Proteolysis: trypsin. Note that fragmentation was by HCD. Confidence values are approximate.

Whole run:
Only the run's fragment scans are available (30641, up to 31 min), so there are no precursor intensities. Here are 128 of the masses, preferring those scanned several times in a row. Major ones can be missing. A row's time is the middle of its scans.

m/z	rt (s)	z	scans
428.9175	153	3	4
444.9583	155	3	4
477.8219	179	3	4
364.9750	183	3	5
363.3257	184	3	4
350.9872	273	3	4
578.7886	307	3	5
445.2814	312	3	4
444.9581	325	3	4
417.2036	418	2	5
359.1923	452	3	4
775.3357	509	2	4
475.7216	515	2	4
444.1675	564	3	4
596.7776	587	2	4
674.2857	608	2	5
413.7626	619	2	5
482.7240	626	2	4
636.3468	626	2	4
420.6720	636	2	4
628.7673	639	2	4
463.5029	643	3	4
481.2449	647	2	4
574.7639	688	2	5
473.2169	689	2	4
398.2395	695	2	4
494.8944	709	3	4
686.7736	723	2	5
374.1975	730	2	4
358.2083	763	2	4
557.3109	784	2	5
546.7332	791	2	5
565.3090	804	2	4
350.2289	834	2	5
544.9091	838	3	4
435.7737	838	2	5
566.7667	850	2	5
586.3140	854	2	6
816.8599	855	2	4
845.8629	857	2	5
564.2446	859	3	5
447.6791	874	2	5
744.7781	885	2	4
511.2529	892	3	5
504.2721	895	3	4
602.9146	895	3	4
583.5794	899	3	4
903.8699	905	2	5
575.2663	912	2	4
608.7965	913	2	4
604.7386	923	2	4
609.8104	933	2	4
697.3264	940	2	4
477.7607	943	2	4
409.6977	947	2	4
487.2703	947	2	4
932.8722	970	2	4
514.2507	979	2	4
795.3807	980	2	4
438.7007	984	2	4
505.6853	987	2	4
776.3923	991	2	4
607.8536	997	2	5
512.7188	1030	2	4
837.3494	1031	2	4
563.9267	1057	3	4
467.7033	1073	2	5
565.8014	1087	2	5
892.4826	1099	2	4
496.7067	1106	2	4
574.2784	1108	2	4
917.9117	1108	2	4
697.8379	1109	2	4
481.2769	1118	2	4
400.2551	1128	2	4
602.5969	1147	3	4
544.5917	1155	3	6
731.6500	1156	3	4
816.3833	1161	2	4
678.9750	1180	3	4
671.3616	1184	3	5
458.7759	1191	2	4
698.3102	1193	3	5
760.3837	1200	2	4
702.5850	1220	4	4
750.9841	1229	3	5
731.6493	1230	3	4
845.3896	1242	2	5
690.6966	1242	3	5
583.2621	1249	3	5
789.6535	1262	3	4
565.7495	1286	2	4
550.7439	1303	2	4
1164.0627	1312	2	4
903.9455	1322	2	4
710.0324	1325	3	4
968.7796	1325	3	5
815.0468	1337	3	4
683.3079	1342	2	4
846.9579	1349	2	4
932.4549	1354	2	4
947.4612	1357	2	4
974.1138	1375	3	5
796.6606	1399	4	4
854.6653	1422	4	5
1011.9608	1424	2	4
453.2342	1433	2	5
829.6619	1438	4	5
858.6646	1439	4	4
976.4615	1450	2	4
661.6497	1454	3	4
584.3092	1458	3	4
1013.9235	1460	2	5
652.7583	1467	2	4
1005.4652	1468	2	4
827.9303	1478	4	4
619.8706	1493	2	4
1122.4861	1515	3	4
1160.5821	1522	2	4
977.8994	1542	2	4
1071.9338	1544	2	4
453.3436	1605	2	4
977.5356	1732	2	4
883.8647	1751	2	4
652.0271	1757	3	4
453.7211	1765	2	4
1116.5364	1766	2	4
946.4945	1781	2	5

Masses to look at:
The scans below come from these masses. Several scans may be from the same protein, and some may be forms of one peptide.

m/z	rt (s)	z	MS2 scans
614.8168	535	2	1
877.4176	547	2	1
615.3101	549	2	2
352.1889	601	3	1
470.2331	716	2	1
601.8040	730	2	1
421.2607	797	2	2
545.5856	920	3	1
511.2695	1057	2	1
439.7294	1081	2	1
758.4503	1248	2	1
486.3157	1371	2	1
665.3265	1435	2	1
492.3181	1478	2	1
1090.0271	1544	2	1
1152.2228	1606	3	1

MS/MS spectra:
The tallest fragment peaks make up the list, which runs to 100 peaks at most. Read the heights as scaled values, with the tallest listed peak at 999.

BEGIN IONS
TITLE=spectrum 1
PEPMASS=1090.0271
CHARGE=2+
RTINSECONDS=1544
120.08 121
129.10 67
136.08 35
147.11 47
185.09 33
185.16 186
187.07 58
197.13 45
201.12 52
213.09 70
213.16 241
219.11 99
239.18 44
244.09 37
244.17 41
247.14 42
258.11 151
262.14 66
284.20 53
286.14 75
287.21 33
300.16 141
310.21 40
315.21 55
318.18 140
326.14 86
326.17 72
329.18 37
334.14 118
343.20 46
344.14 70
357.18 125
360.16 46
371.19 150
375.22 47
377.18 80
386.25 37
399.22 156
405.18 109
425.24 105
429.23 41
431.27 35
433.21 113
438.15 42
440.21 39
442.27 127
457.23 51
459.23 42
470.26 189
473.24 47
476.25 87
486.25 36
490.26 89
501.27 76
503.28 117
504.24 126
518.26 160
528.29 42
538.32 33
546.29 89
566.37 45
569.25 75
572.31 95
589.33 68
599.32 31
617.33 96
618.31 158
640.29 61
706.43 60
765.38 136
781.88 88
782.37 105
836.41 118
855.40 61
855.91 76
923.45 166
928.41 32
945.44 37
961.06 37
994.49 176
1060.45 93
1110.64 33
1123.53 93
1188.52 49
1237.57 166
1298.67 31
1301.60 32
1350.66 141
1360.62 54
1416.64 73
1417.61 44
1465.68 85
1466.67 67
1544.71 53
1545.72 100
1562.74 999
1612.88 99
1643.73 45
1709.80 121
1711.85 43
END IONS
Assigned peaks: [(120.08, "imm. F"), (129.10, "y1-H2O+"), (147.11, "y1+"), (185.09, "int(PD-CO)"), (185.16, "a2+"), (187.07, "int(AD)"), (213.09, "int(PD)"), (213.16, "b2+"), (219.11, "int(AF)"), (244.09, "int(NE)"), (258.11, "int(ADA)"), (262.14, "y2+"), (284.20, "b3+"), (300.16, "int(LAD)"), (326.17, "int(PDL)"), (334.14, "int(DAF)"), (357.18, "int(LNE)"), (360.16, "int(FPD)"), (371.19, "int(LADA)"), (375.22, "y3+"), (377.18, "int(ASAF)"), (399.22, "b4+"), (405.18, "int(ADAF)"), (440.21, "int(PDLN)"), (442.27, "a5+"), (470.26, "b5+"), (473.24, "int(FPDL)"), (486.25, "y4-NH3+"), (503.28, "y4+"), (569.25, "int(PDLNE)"), (589.33, "a6+"), (599.32, "b6-H2O+"), (617.33, "b6+"), (618.31, "y5+"), (640.29, "int(PDLNEA)"), (765.38, "y6+"), (781.88, "y14++"), (836.41, "y7+"), (855.40, "y15++"), (855.91, "y15++ isotope"), (923.45, "y8+"), (994.49, "y9+"), (1123.53, "y10+"), (1237.57, "y11+"), (1350.66, "y12+"), (1465.68, "y13+"), (1544.71, "b15-NH3+"), (1545.72, "y14-NH3+"), (1562.74, "y14+"), (1709.80, "y15+")]
Peptide: VLADAFPDLNEASAFDQIDK [99%]

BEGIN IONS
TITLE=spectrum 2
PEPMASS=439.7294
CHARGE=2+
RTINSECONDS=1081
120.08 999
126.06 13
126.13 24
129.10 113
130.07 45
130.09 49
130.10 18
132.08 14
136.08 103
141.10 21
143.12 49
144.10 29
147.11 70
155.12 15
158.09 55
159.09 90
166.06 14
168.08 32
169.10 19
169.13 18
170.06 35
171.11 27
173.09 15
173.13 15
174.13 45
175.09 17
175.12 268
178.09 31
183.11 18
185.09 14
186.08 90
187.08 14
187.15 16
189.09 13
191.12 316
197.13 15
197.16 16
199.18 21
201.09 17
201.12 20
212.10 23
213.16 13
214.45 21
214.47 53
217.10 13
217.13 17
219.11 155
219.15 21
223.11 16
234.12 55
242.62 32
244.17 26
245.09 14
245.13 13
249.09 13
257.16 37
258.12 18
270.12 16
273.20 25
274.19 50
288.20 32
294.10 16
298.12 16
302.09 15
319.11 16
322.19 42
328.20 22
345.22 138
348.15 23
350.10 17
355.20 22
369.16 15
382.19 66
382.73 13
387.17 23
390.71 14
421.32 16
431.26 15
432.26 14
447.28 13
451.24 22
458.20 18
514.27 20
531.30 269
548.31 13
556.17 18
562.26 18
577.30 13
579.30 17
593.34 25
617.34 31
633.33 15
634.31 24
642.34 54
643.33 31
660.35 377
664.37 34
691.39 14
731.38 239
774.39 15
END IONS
Assigned peaks: [(120.08, "imm. F"), (143.12, "int(AV-CO)"), (158.09, "y1-NH3+"), (159.09, "imm. W"), (171.11, "int(AV)"), (173.09, "int(AE-CO)"), (175.12, "y1+"), (191.12, "a2+"), (201.09, "int(AE)"), (219.11, "b2+"), (257.16, "y2-NH3+"), (258.12, "int(WA)"), (274.19, "y2+"), (328.20, "y3-NH3+"), (345.22, "y3+"), (348.15, "b3+"), (369.16, "int(AEW-H2O)"), (387.17, "int(AEW)"), (458.20, "int(AEWA)"), (514.27, "y4-NH3+"), (531.30, "y4+"), (642.34, "y5-H2O+"), (660.35, "y5+"), (731.38, "y6+")]
Peptide: FAEWAVR [99%]

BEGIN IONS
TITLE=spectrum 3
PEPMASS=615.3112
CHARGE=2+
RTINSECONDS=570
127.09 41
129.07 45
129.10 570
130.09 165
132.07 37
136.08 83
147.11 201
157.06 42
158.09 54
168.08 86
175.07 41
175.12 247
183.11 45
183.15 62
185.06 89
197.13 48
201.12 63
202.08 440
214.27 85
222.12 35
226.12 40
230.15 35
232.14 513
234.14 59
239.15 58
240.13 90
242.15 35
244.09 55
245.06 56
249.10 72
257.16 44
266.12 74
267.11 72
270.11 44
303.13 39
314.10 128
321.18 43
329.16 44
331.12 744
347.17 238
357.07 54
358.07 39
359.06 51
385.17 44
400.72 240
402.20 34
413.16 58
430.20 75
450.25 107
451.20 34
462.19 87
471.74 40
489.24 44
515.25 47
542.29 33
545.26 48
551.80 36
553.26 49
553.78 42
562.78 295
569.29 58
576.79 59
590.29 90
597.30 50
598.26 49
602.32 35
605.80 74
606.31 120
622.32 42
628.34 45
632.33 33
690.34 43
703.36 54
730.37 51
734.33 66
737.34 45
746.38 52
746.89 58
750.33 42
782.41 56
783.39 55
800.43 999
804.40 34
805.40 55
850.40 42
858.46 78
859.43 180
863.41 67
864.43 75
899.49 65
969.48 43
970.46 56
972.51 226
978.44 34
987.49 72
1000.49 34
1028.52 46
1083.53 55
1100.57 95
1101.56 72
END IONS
Assigned peaks: [(158.09, "y1-NH3+"), (175.12, "y1+"), (185.06, "b2-NH3+"), (197.13, "int(VP)"), (202.08, "b2+"), (232.14, "y2+"), (244.09, "int(NE)"), (303.13, "a3+"), (314.10, "b3-NH3+"), (329.16, "y3-H2O+"), (331.12, "b3+"), (347.17, "y3+"), (400.72, "y7++"), (402.20, "a4+"), (413.16, "b4-NH3+"), (430.20, "b4+"), (450.25, "y8++"), (462.19, "y4+"), (590.29, "y5+"), (606.31, "parent-H2O++"), (622.32, "b6-H2O+"), (783.39, "y7-NH3+"), (800.43, "y7+"), (899.49, "y8+")]
Peptide: SNEVPIKDN(deam)GR [99%]

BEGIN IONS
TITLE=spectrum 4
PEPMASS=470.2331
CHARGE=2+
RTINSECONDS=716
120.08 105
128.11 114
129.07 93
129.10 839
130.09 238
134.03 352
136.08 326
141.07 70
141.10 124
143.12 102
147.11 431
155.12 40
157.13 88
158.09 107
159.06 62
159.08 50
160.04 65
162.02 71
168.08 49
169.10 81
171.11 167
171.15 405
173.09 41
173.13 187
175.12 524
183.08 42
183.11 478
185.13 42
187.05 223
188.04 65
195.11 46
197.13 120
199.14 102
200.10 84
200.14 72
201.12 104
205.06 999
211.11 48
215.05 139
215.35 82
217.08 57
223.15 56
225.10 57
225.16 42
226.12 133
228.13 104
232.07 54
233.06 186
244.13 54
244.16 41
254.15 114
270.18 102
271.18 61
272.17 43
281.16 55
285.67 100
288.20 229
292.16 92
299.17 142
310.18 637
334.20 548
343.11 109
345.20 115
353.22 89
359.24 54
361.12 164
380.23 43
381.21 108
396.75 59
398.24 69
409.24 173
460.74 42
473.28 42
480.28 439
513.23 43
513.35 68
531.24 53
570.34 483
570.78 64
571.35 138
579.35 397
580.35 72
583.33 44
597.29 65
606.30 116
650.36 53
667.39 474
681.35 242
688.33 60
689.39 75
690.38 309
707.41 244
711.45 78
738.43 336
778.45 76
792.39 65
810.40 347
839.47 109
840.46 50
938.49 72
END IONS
Assigned peaks: [(129.10, "y1-H2O+"), (130.09, "y1-NH3+"), (134.03, "a1+"), (136.08, "imm. Y"), (147.11, "y1+"), (205.06, "a2+"), (215.05, "b2-H2O+"), (233.06, "b2+"), (270.18, "int(VAV)"), (292.16, "y2-H2O+"), (299.17, "int(AQV)"), (310.18, "y2+"), (343.11, "b3-H2O+"), (361.12, "b3+"), (381.21, "y7-NH3++"), (398.24, "int(QVAV)"), (409.24, "y3+"), (480.28, "y4+"), (579.35, "y5+"), (690.38, "y6-NH3+"), (707.41, "y6+"), (778.45, "y7+")]
Peptide: C[+58.0055]AQVAVYK [90%]

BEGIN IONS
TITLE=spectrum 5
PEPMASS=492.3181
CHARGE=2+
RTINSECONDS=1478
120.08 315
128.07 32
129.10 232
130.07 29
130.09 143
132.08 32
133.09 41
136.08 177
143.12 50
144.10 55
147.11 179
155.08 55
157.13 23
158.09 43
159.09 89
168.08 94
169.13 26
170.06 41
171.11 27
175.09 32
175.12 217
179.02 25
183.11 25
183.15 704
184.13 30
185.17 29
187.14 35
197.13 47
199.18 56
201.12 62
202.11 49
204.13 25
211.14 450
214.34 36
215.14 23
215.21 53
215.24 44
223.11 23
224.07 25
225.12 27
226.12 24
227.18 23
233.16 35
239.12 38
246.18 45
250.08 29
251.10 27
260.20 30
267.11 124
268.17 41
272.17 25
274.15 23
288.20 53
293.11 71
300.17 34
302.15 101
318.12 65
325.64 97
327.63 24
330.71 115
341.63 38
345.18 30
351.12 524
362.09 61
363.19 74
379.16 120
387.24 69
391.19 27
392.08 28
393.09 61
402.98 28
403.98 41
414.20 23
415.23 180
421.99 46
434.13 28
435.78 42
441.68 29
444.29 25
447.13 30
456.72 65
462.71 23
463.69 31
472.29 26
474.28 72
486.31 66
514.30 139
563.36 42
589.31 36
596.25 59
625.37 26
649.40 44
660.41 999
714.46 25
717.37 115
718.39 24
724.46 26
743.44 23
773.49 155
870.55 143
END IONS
Assigned peaks: [(120.08, "imm. F"), (129.10, "y1-H2O+"), (130.09, "y1-NH3+"), (147.11, "y1+"), (155.08, "int(PG)"), (183.15, "a2+"), (211.14, "b2+"), (246.18, "y2+"), (268.17, "int(LPG)"), (302.15, "int(PGF)"), (330.71, "y6++"), (415.23, "int(LPGF)"), (435.78, "y8++"), (514.30, "int(PGFLV)"), (563.36, "y5+"), (625.37, "b6+"), (660.41, "y6+"), (773.49, "y7+"), (870.55, "y8+")]
Peptide: IPLPGFLVK [99%]

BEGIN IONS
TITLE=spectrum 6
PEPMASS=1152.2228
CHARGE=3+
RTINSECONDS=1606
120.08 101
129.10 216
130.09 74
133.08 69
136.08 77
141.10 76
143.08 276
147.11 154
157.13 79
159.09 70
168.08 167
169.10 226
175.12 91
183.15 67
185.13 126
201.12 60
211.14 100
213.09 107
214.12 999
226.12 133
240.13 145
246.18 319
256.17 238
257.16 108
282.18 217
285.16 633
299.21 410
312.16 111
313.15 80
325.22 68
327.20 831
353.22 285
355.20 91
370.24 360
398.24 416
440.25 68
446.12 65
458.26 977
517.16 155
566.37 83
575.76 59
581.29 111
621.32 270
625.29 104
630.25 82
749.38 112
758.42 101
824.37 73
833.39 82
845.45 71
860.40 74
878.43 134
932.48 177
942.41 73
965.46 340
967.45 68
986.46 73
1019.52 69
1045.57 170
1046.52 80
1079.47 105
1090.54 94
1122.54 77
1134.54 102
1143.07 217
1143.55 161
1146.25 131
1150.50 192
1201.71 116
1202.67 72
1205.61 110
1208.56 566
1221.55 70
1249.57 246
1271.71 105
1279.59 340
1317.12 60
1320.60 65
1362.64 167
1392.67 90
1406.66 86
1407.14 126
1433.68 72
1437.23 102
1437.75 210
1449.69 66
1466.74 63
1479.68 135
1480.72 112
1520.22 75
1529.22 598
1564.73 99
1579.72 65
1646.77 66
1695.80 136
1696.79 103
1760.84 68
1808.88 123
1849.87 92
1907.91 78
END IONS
Assigned peaks: [(129.10, "y1-H2O+"), (130.09, "y1-NH3+"), (136.08, "imm. Y"), (141.10, "int(AP-CO)"), (143.08, "b2+"), (147.11, "y1+"), (157.13, "int(AL-CO)"), (159.09, "imm. W"), (169.10, "int(AP)"), (185.13, "int(AL)"), (201.12, "int(SL)"), (213.09, "int(PD)"), (214.12, "b3+"), (226.12, "int(PQ)"), (246.18, "y2+"), (256.17, "int(AAL)"), (282.18, "int(LAP)"), (299.21, "a4+"), (312.16, "int(PDV)"), (313.15, "int(PQS)"), (327.20, "b4+"), (353.22, "int(ALAP)"), (370.24, "a5+"), (398.24, "b5+"), (440.25, "y4-H2O+"), (458.26, "y4+"), (621.32, "y5+"), (749.38, "y6+"), (878.43, "y7+"), (965.46, "y8+"), (1208.56, "y10+"), (1279.59, "y11+"), (1392.67, "y12+"), (1520.22, "y27-H2O++"), (1529.22, "y27++"), (1564.73, "y28++"), (1808.88, "y16+")]
Peptide: AAALAPQSLEEEEHAVLSESLAGWSEQYPDVK [99%]

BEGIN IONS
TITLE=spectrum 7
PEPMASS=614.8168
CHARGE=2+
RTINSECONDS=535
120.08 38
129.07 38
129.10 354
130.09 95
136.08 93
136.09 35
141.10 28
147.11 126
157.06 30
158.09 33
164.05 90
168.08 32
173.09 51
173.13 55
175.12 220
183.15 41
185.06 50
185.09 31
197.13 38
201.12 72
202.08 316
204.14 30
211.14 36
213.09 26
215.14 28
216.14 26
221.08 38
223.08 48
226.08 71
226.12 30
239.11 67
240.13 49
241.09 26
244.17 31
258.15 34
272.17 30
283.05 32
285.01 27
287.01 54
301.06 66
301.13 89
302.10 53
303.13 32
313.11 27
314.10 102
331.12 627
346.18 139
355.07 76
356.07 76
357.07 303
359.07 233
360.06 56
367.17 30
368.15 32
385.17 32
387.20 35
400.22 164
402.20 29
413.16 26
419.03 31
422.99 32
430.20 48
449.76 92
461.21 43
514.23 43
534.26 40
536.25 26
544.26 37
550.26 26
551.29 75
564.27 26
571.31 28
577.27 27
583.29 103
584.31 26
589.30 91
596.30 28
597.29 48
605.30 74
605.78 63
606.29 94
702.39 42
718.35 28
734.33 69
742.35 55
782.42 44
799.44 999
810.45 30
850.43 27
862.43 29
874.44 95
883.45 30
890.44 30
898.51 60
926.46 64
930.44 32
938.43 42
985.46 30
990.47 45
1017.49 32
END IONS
Compared with scan 3, this peptide measures about 0.99 Da lighter. The peaks in common include that scan's b2+, b3+, b4+ and y1+. Moved by the same mass, divided by the ion's charge: that scan's y3+ to 346.18, y4+ to 461.21, y5+ to 589.30, y7+ to 799.44, y7++ to 400.22.
Assigned peaks: [(158.09, "y1-NH3+"), (175.12, "y1+"), (183.15, "int(PI-CO)"), (185.06, "b2-NH3+"), (197.13, "int(VP)"), (202.08, "b2+"), (211.14, "int(PI)"), (303.13, "a3+"), (313.11, "b3-H2O+"), (314.10, "b3-NH3+"), (331.12, "b3+"), (346.18, "y3+"), (400.22, "y7++"), (402.20, "a4+"), (413.16, "b4-NH3+"), (430.20, "b4+"), (449.76, "y8++"), (461.21, "y4+"), (589.30, "y5+"), (702.39, "y6+"), (782.42, "y7-NH3+"), (799.44, "y7+"), (883.45, "b8+"), (898.51, "y8+")]
Peptide: SNEVPIKDNGR [99%]

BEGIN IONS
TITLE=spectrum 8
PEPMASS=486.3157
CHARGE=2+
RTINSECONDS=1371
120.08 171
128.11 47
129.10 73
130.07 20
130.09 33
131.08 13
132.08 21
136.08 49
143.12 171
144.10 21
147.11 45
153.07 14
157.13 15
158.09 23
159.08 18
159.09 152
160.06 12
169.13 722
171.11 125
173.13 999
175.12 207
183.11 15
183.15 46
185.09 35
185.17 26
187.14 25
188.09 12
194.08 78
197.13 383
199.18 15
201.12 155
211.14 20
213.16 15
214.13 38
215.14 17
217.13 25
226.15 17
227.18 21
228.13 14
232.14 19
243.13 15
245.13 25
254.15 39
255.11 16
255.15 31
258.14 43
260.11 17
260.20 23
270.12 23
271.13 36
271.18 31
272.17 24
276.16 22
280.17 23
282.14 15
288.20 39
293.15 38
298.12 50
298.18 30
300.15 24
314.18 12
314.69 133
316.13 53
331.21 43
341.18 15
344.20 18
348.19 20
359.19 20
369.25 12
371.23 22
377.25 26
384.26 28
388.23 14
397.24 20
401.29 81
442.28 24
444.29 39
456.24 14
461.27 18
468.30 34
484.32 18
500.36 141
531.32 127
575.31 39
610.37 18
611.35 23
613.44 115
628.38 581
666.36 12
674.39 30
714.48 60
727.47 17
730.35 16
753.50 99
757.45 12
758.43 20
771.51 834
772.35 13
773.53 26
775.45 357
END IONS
Assigned peaks: [(158.09, "y1-NH3+"), (173.13, "a2+"), (175.12, "y1+"), (183.11, "b2-H2O+"), (201.12, "b2+"), (258.14, "b3+"), (271.18, "y2-NH3+"), (288.20, "y2+"), (341.18, "b4-H2O+"), (359.19, "b4+"), (371.23, "int(GTLV)"), (377.25, "y7-H2O++"), (384.26, "y3-NH3+"), (401.29, "y3+"), (500.36, "y4+"), (613.44, "y5+"), (714.48, "y6+"), (753.50, "y7-H2O+"), (771.51, "y7+")]
Peptide: SIGTLVLLR [99%]

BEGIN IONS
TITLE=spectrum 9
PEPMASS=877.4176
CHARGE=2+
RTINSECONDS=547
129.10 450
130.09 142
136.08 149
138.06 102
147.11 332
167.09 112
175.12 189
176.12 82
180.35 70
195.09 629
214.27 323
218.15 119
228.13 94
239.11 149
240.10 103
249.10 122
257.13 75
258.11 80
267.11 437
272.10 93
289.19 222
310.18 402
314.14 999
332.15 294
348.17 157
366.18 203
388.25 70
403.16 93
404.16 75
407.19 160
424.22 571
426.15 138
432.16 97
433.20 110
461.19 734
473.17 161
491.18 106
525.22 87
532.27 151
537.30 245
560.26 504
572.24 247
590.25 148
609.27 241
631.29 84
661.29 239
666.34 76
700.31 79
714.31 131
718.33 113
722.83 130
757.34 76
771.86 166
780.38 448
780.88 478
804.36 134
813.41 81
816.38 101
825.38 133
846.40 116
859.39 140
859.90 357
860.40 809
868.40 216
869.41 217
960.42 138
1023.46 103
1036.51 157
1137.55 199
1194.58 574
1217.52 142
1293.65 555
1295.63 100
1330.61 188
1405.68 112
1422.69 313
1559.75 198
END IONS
Assigned peaks: [(129.10, "y1-H2O+"), (130.09, "y1-NH3+"), (136.08, "imm. Y"), (147.11, "y1+"), (167.09, "a2+"), (195.09, "b2+"), (228.13, "int(IN)"), (239.11, "int(HE-CO)"), (249.10, "int(HE-H2O)"), (257.13, "int(QQ)"), (258.11, "int(QE)"), (267.11, "int(HE)"), (310.18, "y2+"), (314.14, "b3-H2O+"), (332.15, "b3+"), (348.17, "int(HEV-H2O)"), (366.18, "int(HEV)"), (407.19, "y3-NH3+"), (424.22, "y3+"), (433.20, "a4+"), (461.19, "b4+"), (532.27, "a5+"), (537.30, "y4+"), (560.26, "b5+"), (609.27, "b12++"), (666.34, "y5+"), (700.31, "b7-H2O+"), (714.31, "b14-NH3++"), (718.33, "b7+"), (722.83, "b14++"), (757.34, "b8-H2O+"), (771.86, "y14-NH3++"), (780.38, "y14++"), (780.88, "y14++ isotope"), (804.36, "b15++"), (868.40, "parent-H2O++"), (960.42, "b10+"), (1036.51, "y9+"), (1137.55, "y10+"), (1194.58, "y11+"), (1217.52, "b12+"), (1293.65, "y12+"), (1330.61, "b13+"), (1405.68, "y13-NH3+"), (1422.69, "y13+"), (1559.75, "y14+")]
Peptide: GHHEVGTGGQQEINYK [99%]

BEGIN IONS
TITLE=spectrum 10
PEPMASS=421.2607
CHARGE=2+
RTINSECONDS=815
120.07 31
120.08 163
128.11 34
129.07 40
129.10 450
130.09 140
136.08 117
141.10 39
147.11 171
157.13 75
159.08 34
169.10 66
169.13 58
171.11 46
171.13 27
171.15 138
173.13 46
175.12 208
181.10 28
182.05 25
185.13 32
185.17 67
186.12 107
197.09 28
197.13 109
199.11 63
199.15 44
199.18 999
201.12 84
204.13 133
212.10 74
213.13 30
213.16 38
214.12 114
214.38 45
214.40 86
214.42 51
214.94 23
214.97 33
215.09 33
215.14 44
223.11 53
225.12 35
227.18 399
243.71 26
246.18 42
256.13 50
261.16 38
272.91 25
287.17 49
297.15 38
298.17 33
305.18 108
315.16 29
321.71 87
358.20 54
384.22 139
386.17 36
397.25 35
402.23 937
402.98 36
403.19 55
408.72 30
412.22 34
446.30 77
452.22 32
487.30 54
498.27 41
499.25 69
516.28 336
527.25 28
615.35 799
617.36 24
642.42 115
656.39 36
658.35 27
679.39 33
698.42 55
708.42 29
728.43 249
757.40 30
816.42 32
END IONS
Assigned peaks: [(129.10, "y1-H2O+"), (130.09, "y1-NH3+"), (147.11, "y1+"), (159.08, "int(TG)"), (171.11, "int(PT-CO)"), (181.10, "int(PT-H2O)"), (185.17, "int(LV-CO)"), (186.12, "y2-H2O+"), (199.11, "int(PT)"), (199.18, "a2+"), (204.13, "y2+"), (212.10, "int(NP)"), (213.16, "int(LV)"), (214.12, "int(VN)"), (227.18, "b2+"), (256.13, "int(PTG)"), (287.17, "y3-H2O+"), (305.18, "y3+"), (384.22, "y4-H2O+"), (402.23, "y4+"), (412.22, "int(VNPT)"), (498.27, "y5-H2O+"), (499.25, "y5-NH3+"), (516.28, "y5+"), (615.35, "y6+"), (728.43, "y7+")]
Peptide: LLVNPTGK [99%]

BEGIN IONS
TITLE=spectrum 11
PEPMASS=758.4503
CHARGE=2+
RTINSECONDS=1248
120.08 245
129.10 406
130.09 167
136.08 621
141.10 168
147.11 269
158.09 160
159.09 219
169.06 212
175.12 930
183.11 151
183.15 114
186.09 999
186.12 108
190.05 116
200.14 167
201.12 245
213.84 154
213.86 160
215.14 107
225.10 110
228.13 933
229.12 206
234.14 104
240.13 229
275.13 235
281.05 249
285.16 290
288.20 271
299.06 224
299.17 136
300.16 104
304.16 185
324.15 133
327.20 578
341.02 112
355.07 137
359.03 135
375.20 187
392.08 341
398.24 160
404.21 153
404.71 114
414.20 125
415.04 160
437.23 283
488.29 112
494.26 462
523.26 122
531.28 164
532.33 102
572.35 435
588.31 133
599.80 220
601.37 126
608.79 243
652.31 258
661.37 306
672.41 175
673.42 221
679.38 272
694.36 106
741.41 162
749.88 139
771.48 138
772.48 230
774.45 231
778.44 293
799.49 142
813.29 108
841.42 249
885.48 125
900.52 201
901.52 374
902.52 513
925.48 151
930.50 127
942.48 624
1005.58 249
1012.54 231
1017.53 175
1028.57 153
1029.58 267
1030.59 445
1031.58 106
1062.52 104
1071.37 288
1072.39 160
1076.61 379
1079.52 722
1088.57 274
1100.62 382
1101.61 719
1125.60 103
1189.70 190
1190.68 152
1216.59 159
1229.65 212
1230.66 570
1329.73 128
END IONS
Assigned peaks: [(129.10, "y1-H2O+"), (130.09, "y1-NH3+"), (136.08, "imm. Y"), (147.11, "y1+"), (200.14, "a2+"), (228.13, "b2+"), (234.14, "y2+"), (327.20, "b3+"), (494.26, "y4+"), (661.37, "y6-H2O+"), (679.38, "y6+"), (778.44, "y7+"), (1005.58, "y9+"), (1076.61, "y10+"), (1189.70, "y11+")]
Peptide: LNVLANIVGKPYSK [99%]
Apparently also in the isolation window: ANVEAQEVALLAER (2+, m/z 756.91): y1+ 175.12, b2+ 186.09, b3+ 285.16, y2+ 304.16, y3+ 375.20, b4+ 414.20, y5+ 601.37, y6+ 672.41, y8+ 900.52, y9+ 1028.57

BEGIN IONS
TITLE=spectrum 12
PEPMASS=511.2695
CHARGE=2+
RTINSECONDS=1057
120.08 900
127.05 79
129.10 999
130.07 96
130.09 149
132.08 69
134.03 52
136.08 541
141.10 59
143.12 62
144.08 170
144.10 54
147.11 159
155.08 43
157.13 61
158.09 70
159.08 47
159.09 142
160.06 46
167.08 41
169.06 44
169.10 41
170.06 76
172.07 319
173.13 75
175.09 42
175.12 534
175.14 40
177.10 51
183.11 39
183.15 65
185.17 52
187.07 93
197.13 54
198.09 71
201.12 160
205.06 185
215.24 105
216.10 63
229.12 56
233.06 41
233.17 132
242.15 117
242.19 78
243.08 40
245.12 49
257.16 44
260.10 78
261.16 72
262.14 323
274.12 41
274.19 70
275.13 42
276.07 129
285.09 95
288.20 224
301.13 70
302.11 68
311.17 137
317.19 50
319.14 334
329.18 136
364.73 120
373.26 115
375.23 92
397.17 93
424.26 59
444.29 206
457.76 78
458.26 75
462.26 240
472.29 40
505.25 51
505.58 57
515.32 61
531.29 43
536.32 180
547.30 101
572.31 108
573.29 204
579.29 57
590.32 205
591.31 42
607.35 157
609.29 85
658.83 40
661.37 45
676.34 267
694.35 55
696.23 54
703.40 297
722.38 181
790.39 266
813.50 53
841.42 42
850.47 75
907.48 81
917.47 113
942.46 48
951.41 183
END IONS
Assigned peaks: [(136.08, "imm. Y"), (158.09, "y1-NH3+"), (159.08, "a2+"), (169.06, "b2-H2O+"), (175.12, "y1+"), (187.07, "b2+"), (257.16, "y2-NH3+"), (274.19, "y2+"), (373.26, "y3+"), (397.17, "b4-H2O+"), (536.32, "y4+"), (607.35, "y5+"), (722.38, "y6+")]
Peptide: EGLDAYVVR [99%]

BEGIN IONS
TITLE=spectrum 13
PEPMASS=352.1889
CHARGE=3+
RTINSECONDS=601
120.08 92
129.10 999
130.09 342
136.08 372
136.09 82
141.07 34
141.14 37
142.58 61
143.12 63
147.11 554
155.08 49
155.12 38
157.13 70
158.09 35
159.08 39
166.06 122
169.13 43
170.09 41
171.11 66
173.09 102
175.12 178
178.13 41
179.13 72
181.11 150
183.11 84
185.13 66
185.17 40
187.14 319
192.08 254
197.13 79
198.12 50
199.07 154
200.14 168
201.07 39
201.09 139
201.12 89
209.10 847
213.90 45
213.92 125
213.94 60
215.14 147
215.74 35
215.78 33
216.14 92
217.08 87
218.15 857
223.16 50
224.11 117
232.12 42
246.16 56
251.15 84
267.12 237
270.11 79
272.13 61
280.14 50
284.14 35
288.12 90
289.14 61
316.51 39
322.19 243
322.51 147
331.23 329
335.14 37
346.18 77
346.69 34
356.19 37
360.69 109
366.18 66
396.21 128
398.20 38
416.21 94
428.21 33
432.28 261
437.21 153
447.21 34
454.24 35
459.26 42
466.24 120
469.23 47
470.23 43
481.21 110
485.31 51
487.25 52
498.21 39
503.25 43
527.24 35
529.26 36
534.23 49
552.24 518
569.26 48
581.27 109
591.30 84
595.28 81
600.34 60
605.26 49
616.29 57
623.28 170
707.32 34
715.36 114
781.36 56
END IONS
Assigned peaks: [(129.10, "y1-H2O+"), (130.09, "y1-NH3+"), (147.11, "y1+"), (181.11, "a2+"), (200.14, "y2-H2O+"), (201.12, "y2-NH3+"), (209.10, "b2+"), (218.15, "y2+"), (270.11, "int(DAT-H2O)"), (288.12, "int(DAT)"), (322.19, "b3+"), (331.23, "y3+"), (346.18, "parent-H2O+++"), (366.18, "int(HLD)"), (432.28, "y4+"), (437.21, "b4+"), (481.21, "int(HLDD)"), (485.31, "y5-H2O+"), (534.23, "b5-H2O+"), (552.24, "b5+"), (595.28, "a6+"), (600.34, "y6-H2O+"), (623.28, "b6+"), (715.36, "y7-H2O+")]
Peptide: AHLDDATIAK [99%]

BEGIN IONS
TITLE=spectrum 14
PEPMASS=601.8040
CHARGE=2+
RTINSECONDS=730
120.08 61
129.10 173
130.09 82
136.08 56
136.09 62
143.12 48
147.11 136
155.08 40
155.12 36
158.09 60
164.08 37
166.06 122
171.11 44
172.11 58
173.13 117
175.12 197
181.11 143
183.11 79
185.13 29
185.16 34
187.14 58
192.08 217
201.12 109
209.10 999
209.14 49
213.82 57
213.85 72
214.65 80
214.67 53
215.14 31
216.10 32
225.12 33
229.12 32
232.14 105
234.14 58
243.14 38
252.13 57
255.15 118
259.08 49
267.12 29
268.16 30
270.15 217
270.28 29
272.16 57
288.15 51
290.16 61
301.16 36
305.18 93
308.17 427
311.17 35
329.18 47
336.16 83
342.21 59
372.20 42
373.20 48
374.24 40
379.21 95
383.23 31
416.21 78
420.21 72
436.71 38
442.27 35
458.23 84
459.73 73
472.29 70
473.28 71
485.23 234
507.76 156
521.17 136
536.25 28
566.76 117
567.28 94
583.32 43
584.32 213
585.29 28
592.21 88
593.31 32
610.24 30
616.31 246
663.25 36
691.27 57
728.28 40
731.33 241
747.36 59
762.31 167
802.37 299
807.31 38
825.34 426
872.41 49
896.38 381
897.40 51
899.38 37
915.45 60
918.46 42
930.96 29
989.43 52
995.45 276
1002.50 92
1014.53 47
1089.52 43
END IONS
Assigned peaks: [(158.09, "y1-NH3+"), (173.13, "a2+"), (175.12, "y1+"), (183.11, "b2-H2O+"), (201.12, "b2+"), (232.14, "y2+"), (270.15, "b3-H2O+"), (288.15, "b3+"), (383.23, "b4-H2O+"), (458.23, "y4+"), (616.31, "y6+"), (731.33, "y7+"), (802.37, "y8+"), (915.45, "y9+"), (1002.50, "y10+"), (1089.52, "y11+")]
Peptide: LSSLADGTPEGR [99%]

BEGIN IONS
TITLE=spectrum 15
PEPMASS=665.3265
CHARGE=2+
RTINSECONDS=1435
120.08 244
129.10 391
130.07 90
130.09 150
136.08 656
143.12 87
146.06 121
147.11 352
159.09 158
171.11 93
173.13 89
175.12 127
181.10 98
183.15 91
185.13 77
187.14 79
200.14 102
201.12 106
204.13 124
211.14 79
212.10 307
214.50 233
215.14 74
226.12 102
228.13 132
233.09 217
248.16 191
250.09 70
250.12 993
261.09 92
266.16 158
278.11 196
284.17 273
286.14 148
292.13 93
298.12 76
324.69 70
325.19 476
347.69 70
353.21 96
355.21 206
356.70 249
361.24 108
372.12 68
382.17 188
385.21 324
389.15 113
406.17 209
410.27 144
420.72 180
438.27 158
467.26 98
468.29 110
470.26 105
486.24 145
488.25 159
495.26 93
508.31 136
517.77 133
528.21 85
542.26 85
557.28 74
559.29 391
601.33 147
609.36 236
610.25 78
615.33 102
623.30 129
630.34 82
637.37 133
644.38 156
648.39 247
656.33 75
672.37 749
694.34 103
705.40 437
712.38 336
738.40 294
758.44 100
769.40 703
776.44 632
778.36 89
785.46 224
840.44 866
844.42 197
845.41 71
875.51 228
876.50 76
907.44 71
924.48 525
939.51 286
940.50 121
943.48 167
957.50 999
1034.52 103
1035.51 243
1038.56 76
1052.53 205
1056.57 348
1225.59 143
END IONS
Assigned peaks: [(120.08, "imm. F"), (129.10, "y1-H2O+"), (130.09, "y1-NH3+"), (136.08, "imm. Y"), (147.11, "y1+"), (159.09, "imm. W"), (248.16, "y2+"), (250.12, "a2+"), (261.09, "b2-NH3+"), (278.11, "b2+"), (361.24, "y3+"), (389.15, "b3-NH3+"), (406.17, "b3+"), (508.31, "y4+"), (517.77, "y8-H2O++"), (609.36, "y5+"), (738.40, "y6+"), (924.48, "y7+"), (1035.51, "y8-NH3+"), (1052.53, "y8+")]
Peptide: NYQWETFLTK [99%]
Apparently also in the isolation window: IPNIYAIGDVVAGPM(ox)LAHK (3+, m/z 665.70): b2+ 211.14, y2+ 284.17, b3+ 325.19, y3+ 355.21, b4+ 438.27, y4+ 468.29, y5+ 615.33, b6+ 672.37, y6+ 712.38, y7+ 769.40, b7+ 785.46, y8+ 840.44, y9+ 939.51, b9+ 957.50, b10+ 1056.57

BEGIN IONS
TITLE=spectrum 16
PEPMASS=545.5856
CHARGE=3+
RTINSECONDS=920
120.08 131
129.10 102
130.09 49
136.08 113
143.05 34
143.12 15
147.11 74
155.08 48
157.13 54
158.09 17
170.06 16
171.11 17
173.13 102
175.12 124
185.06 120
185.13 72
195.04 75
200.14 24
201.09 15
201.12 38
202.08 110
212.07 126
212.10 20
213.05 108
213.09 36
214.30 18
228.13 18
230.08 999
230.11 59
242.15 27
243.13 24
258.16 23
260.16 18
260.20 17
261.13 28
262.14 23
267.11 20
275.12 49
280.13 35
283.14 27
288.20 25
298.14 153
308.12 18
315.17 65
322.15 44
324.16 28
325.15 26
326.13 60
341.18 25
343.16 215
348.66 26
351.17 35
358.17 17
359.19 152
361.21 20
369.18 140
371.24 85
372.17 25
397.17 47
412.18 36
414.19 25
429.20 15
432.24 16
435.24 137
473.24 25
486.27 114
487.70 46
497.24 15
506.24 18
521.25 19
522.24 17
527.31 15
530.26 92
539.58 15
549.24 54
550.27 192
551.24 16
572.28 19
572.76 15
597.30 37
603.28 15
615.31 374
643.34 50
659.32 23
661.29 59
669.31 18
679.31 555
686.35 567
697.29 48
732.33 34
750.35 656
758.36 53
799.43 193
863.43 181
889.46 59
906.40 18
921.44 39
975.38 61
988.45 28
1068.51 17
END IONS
Assigned peaks: [(120.08, "imm. F"), (129.10, "y1-H2O+"), (130.09, "y1-NH3+"), (136.08, "imm. Y"), (147.11, "y1+"), (262.14, "y2+"), (275.12, "b5-H2O++"), (283.14, "b3-H2O+"), (341.18, "y3-H2O+"), (348.66, "b6-H2O++"), (359.19, "y3+"), (412.18, "b4-H2O+"), (473.24, "y4+"), (487.70, "b8-H2O++"), (530.26, "y5+"), (539.58, "parent-H2O+++"), (549.24, "b5-H2O+"), (572.76, "b10-H2O++"), (603.28, "y10++"), (643.34, "y6+"), (697.29, "b6-NH3+"), (758.36, "y7+"), (921.44, "y8+"), (975.38, "b8-NH3+"), (1068.51, "y9+")]
Peptide: QATEHFYDLGNPDK [80%] / QTAEHFYDLGNPDK [15%]
These differ by one swap of neighbours.

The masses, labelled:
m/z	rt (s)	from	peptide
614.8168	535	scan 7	SNEVPIKDNGR
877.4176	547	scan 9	GHHEVGTGGQQEINYK
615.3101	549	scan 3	SNEVPIKDN(deam)GR
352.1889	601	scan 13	AHLDDATIAK
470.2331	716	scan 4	C[+58.0055]AQVAVYK
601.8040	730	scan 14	LSSLADGTPEGR
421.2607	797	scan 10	LLVNPTGK
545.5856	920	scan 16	QATEHFYDLGNPDK (uncertain)
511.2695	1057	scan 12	EGLDAYVVR
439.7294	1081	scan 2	FAEWAVR
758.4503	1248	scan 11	LNVLANIVGKPYSK
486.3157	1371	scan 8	SIGTLVLLR
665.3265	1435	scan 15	NYQWETFLTK
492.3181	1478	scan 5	IPLPGFLVK
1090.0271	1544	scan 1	VLADAFPDLNEASAFDQIDK
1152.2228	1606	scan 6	AAALAPQSLEEEEHAVLSESLAGWSEQYPDVK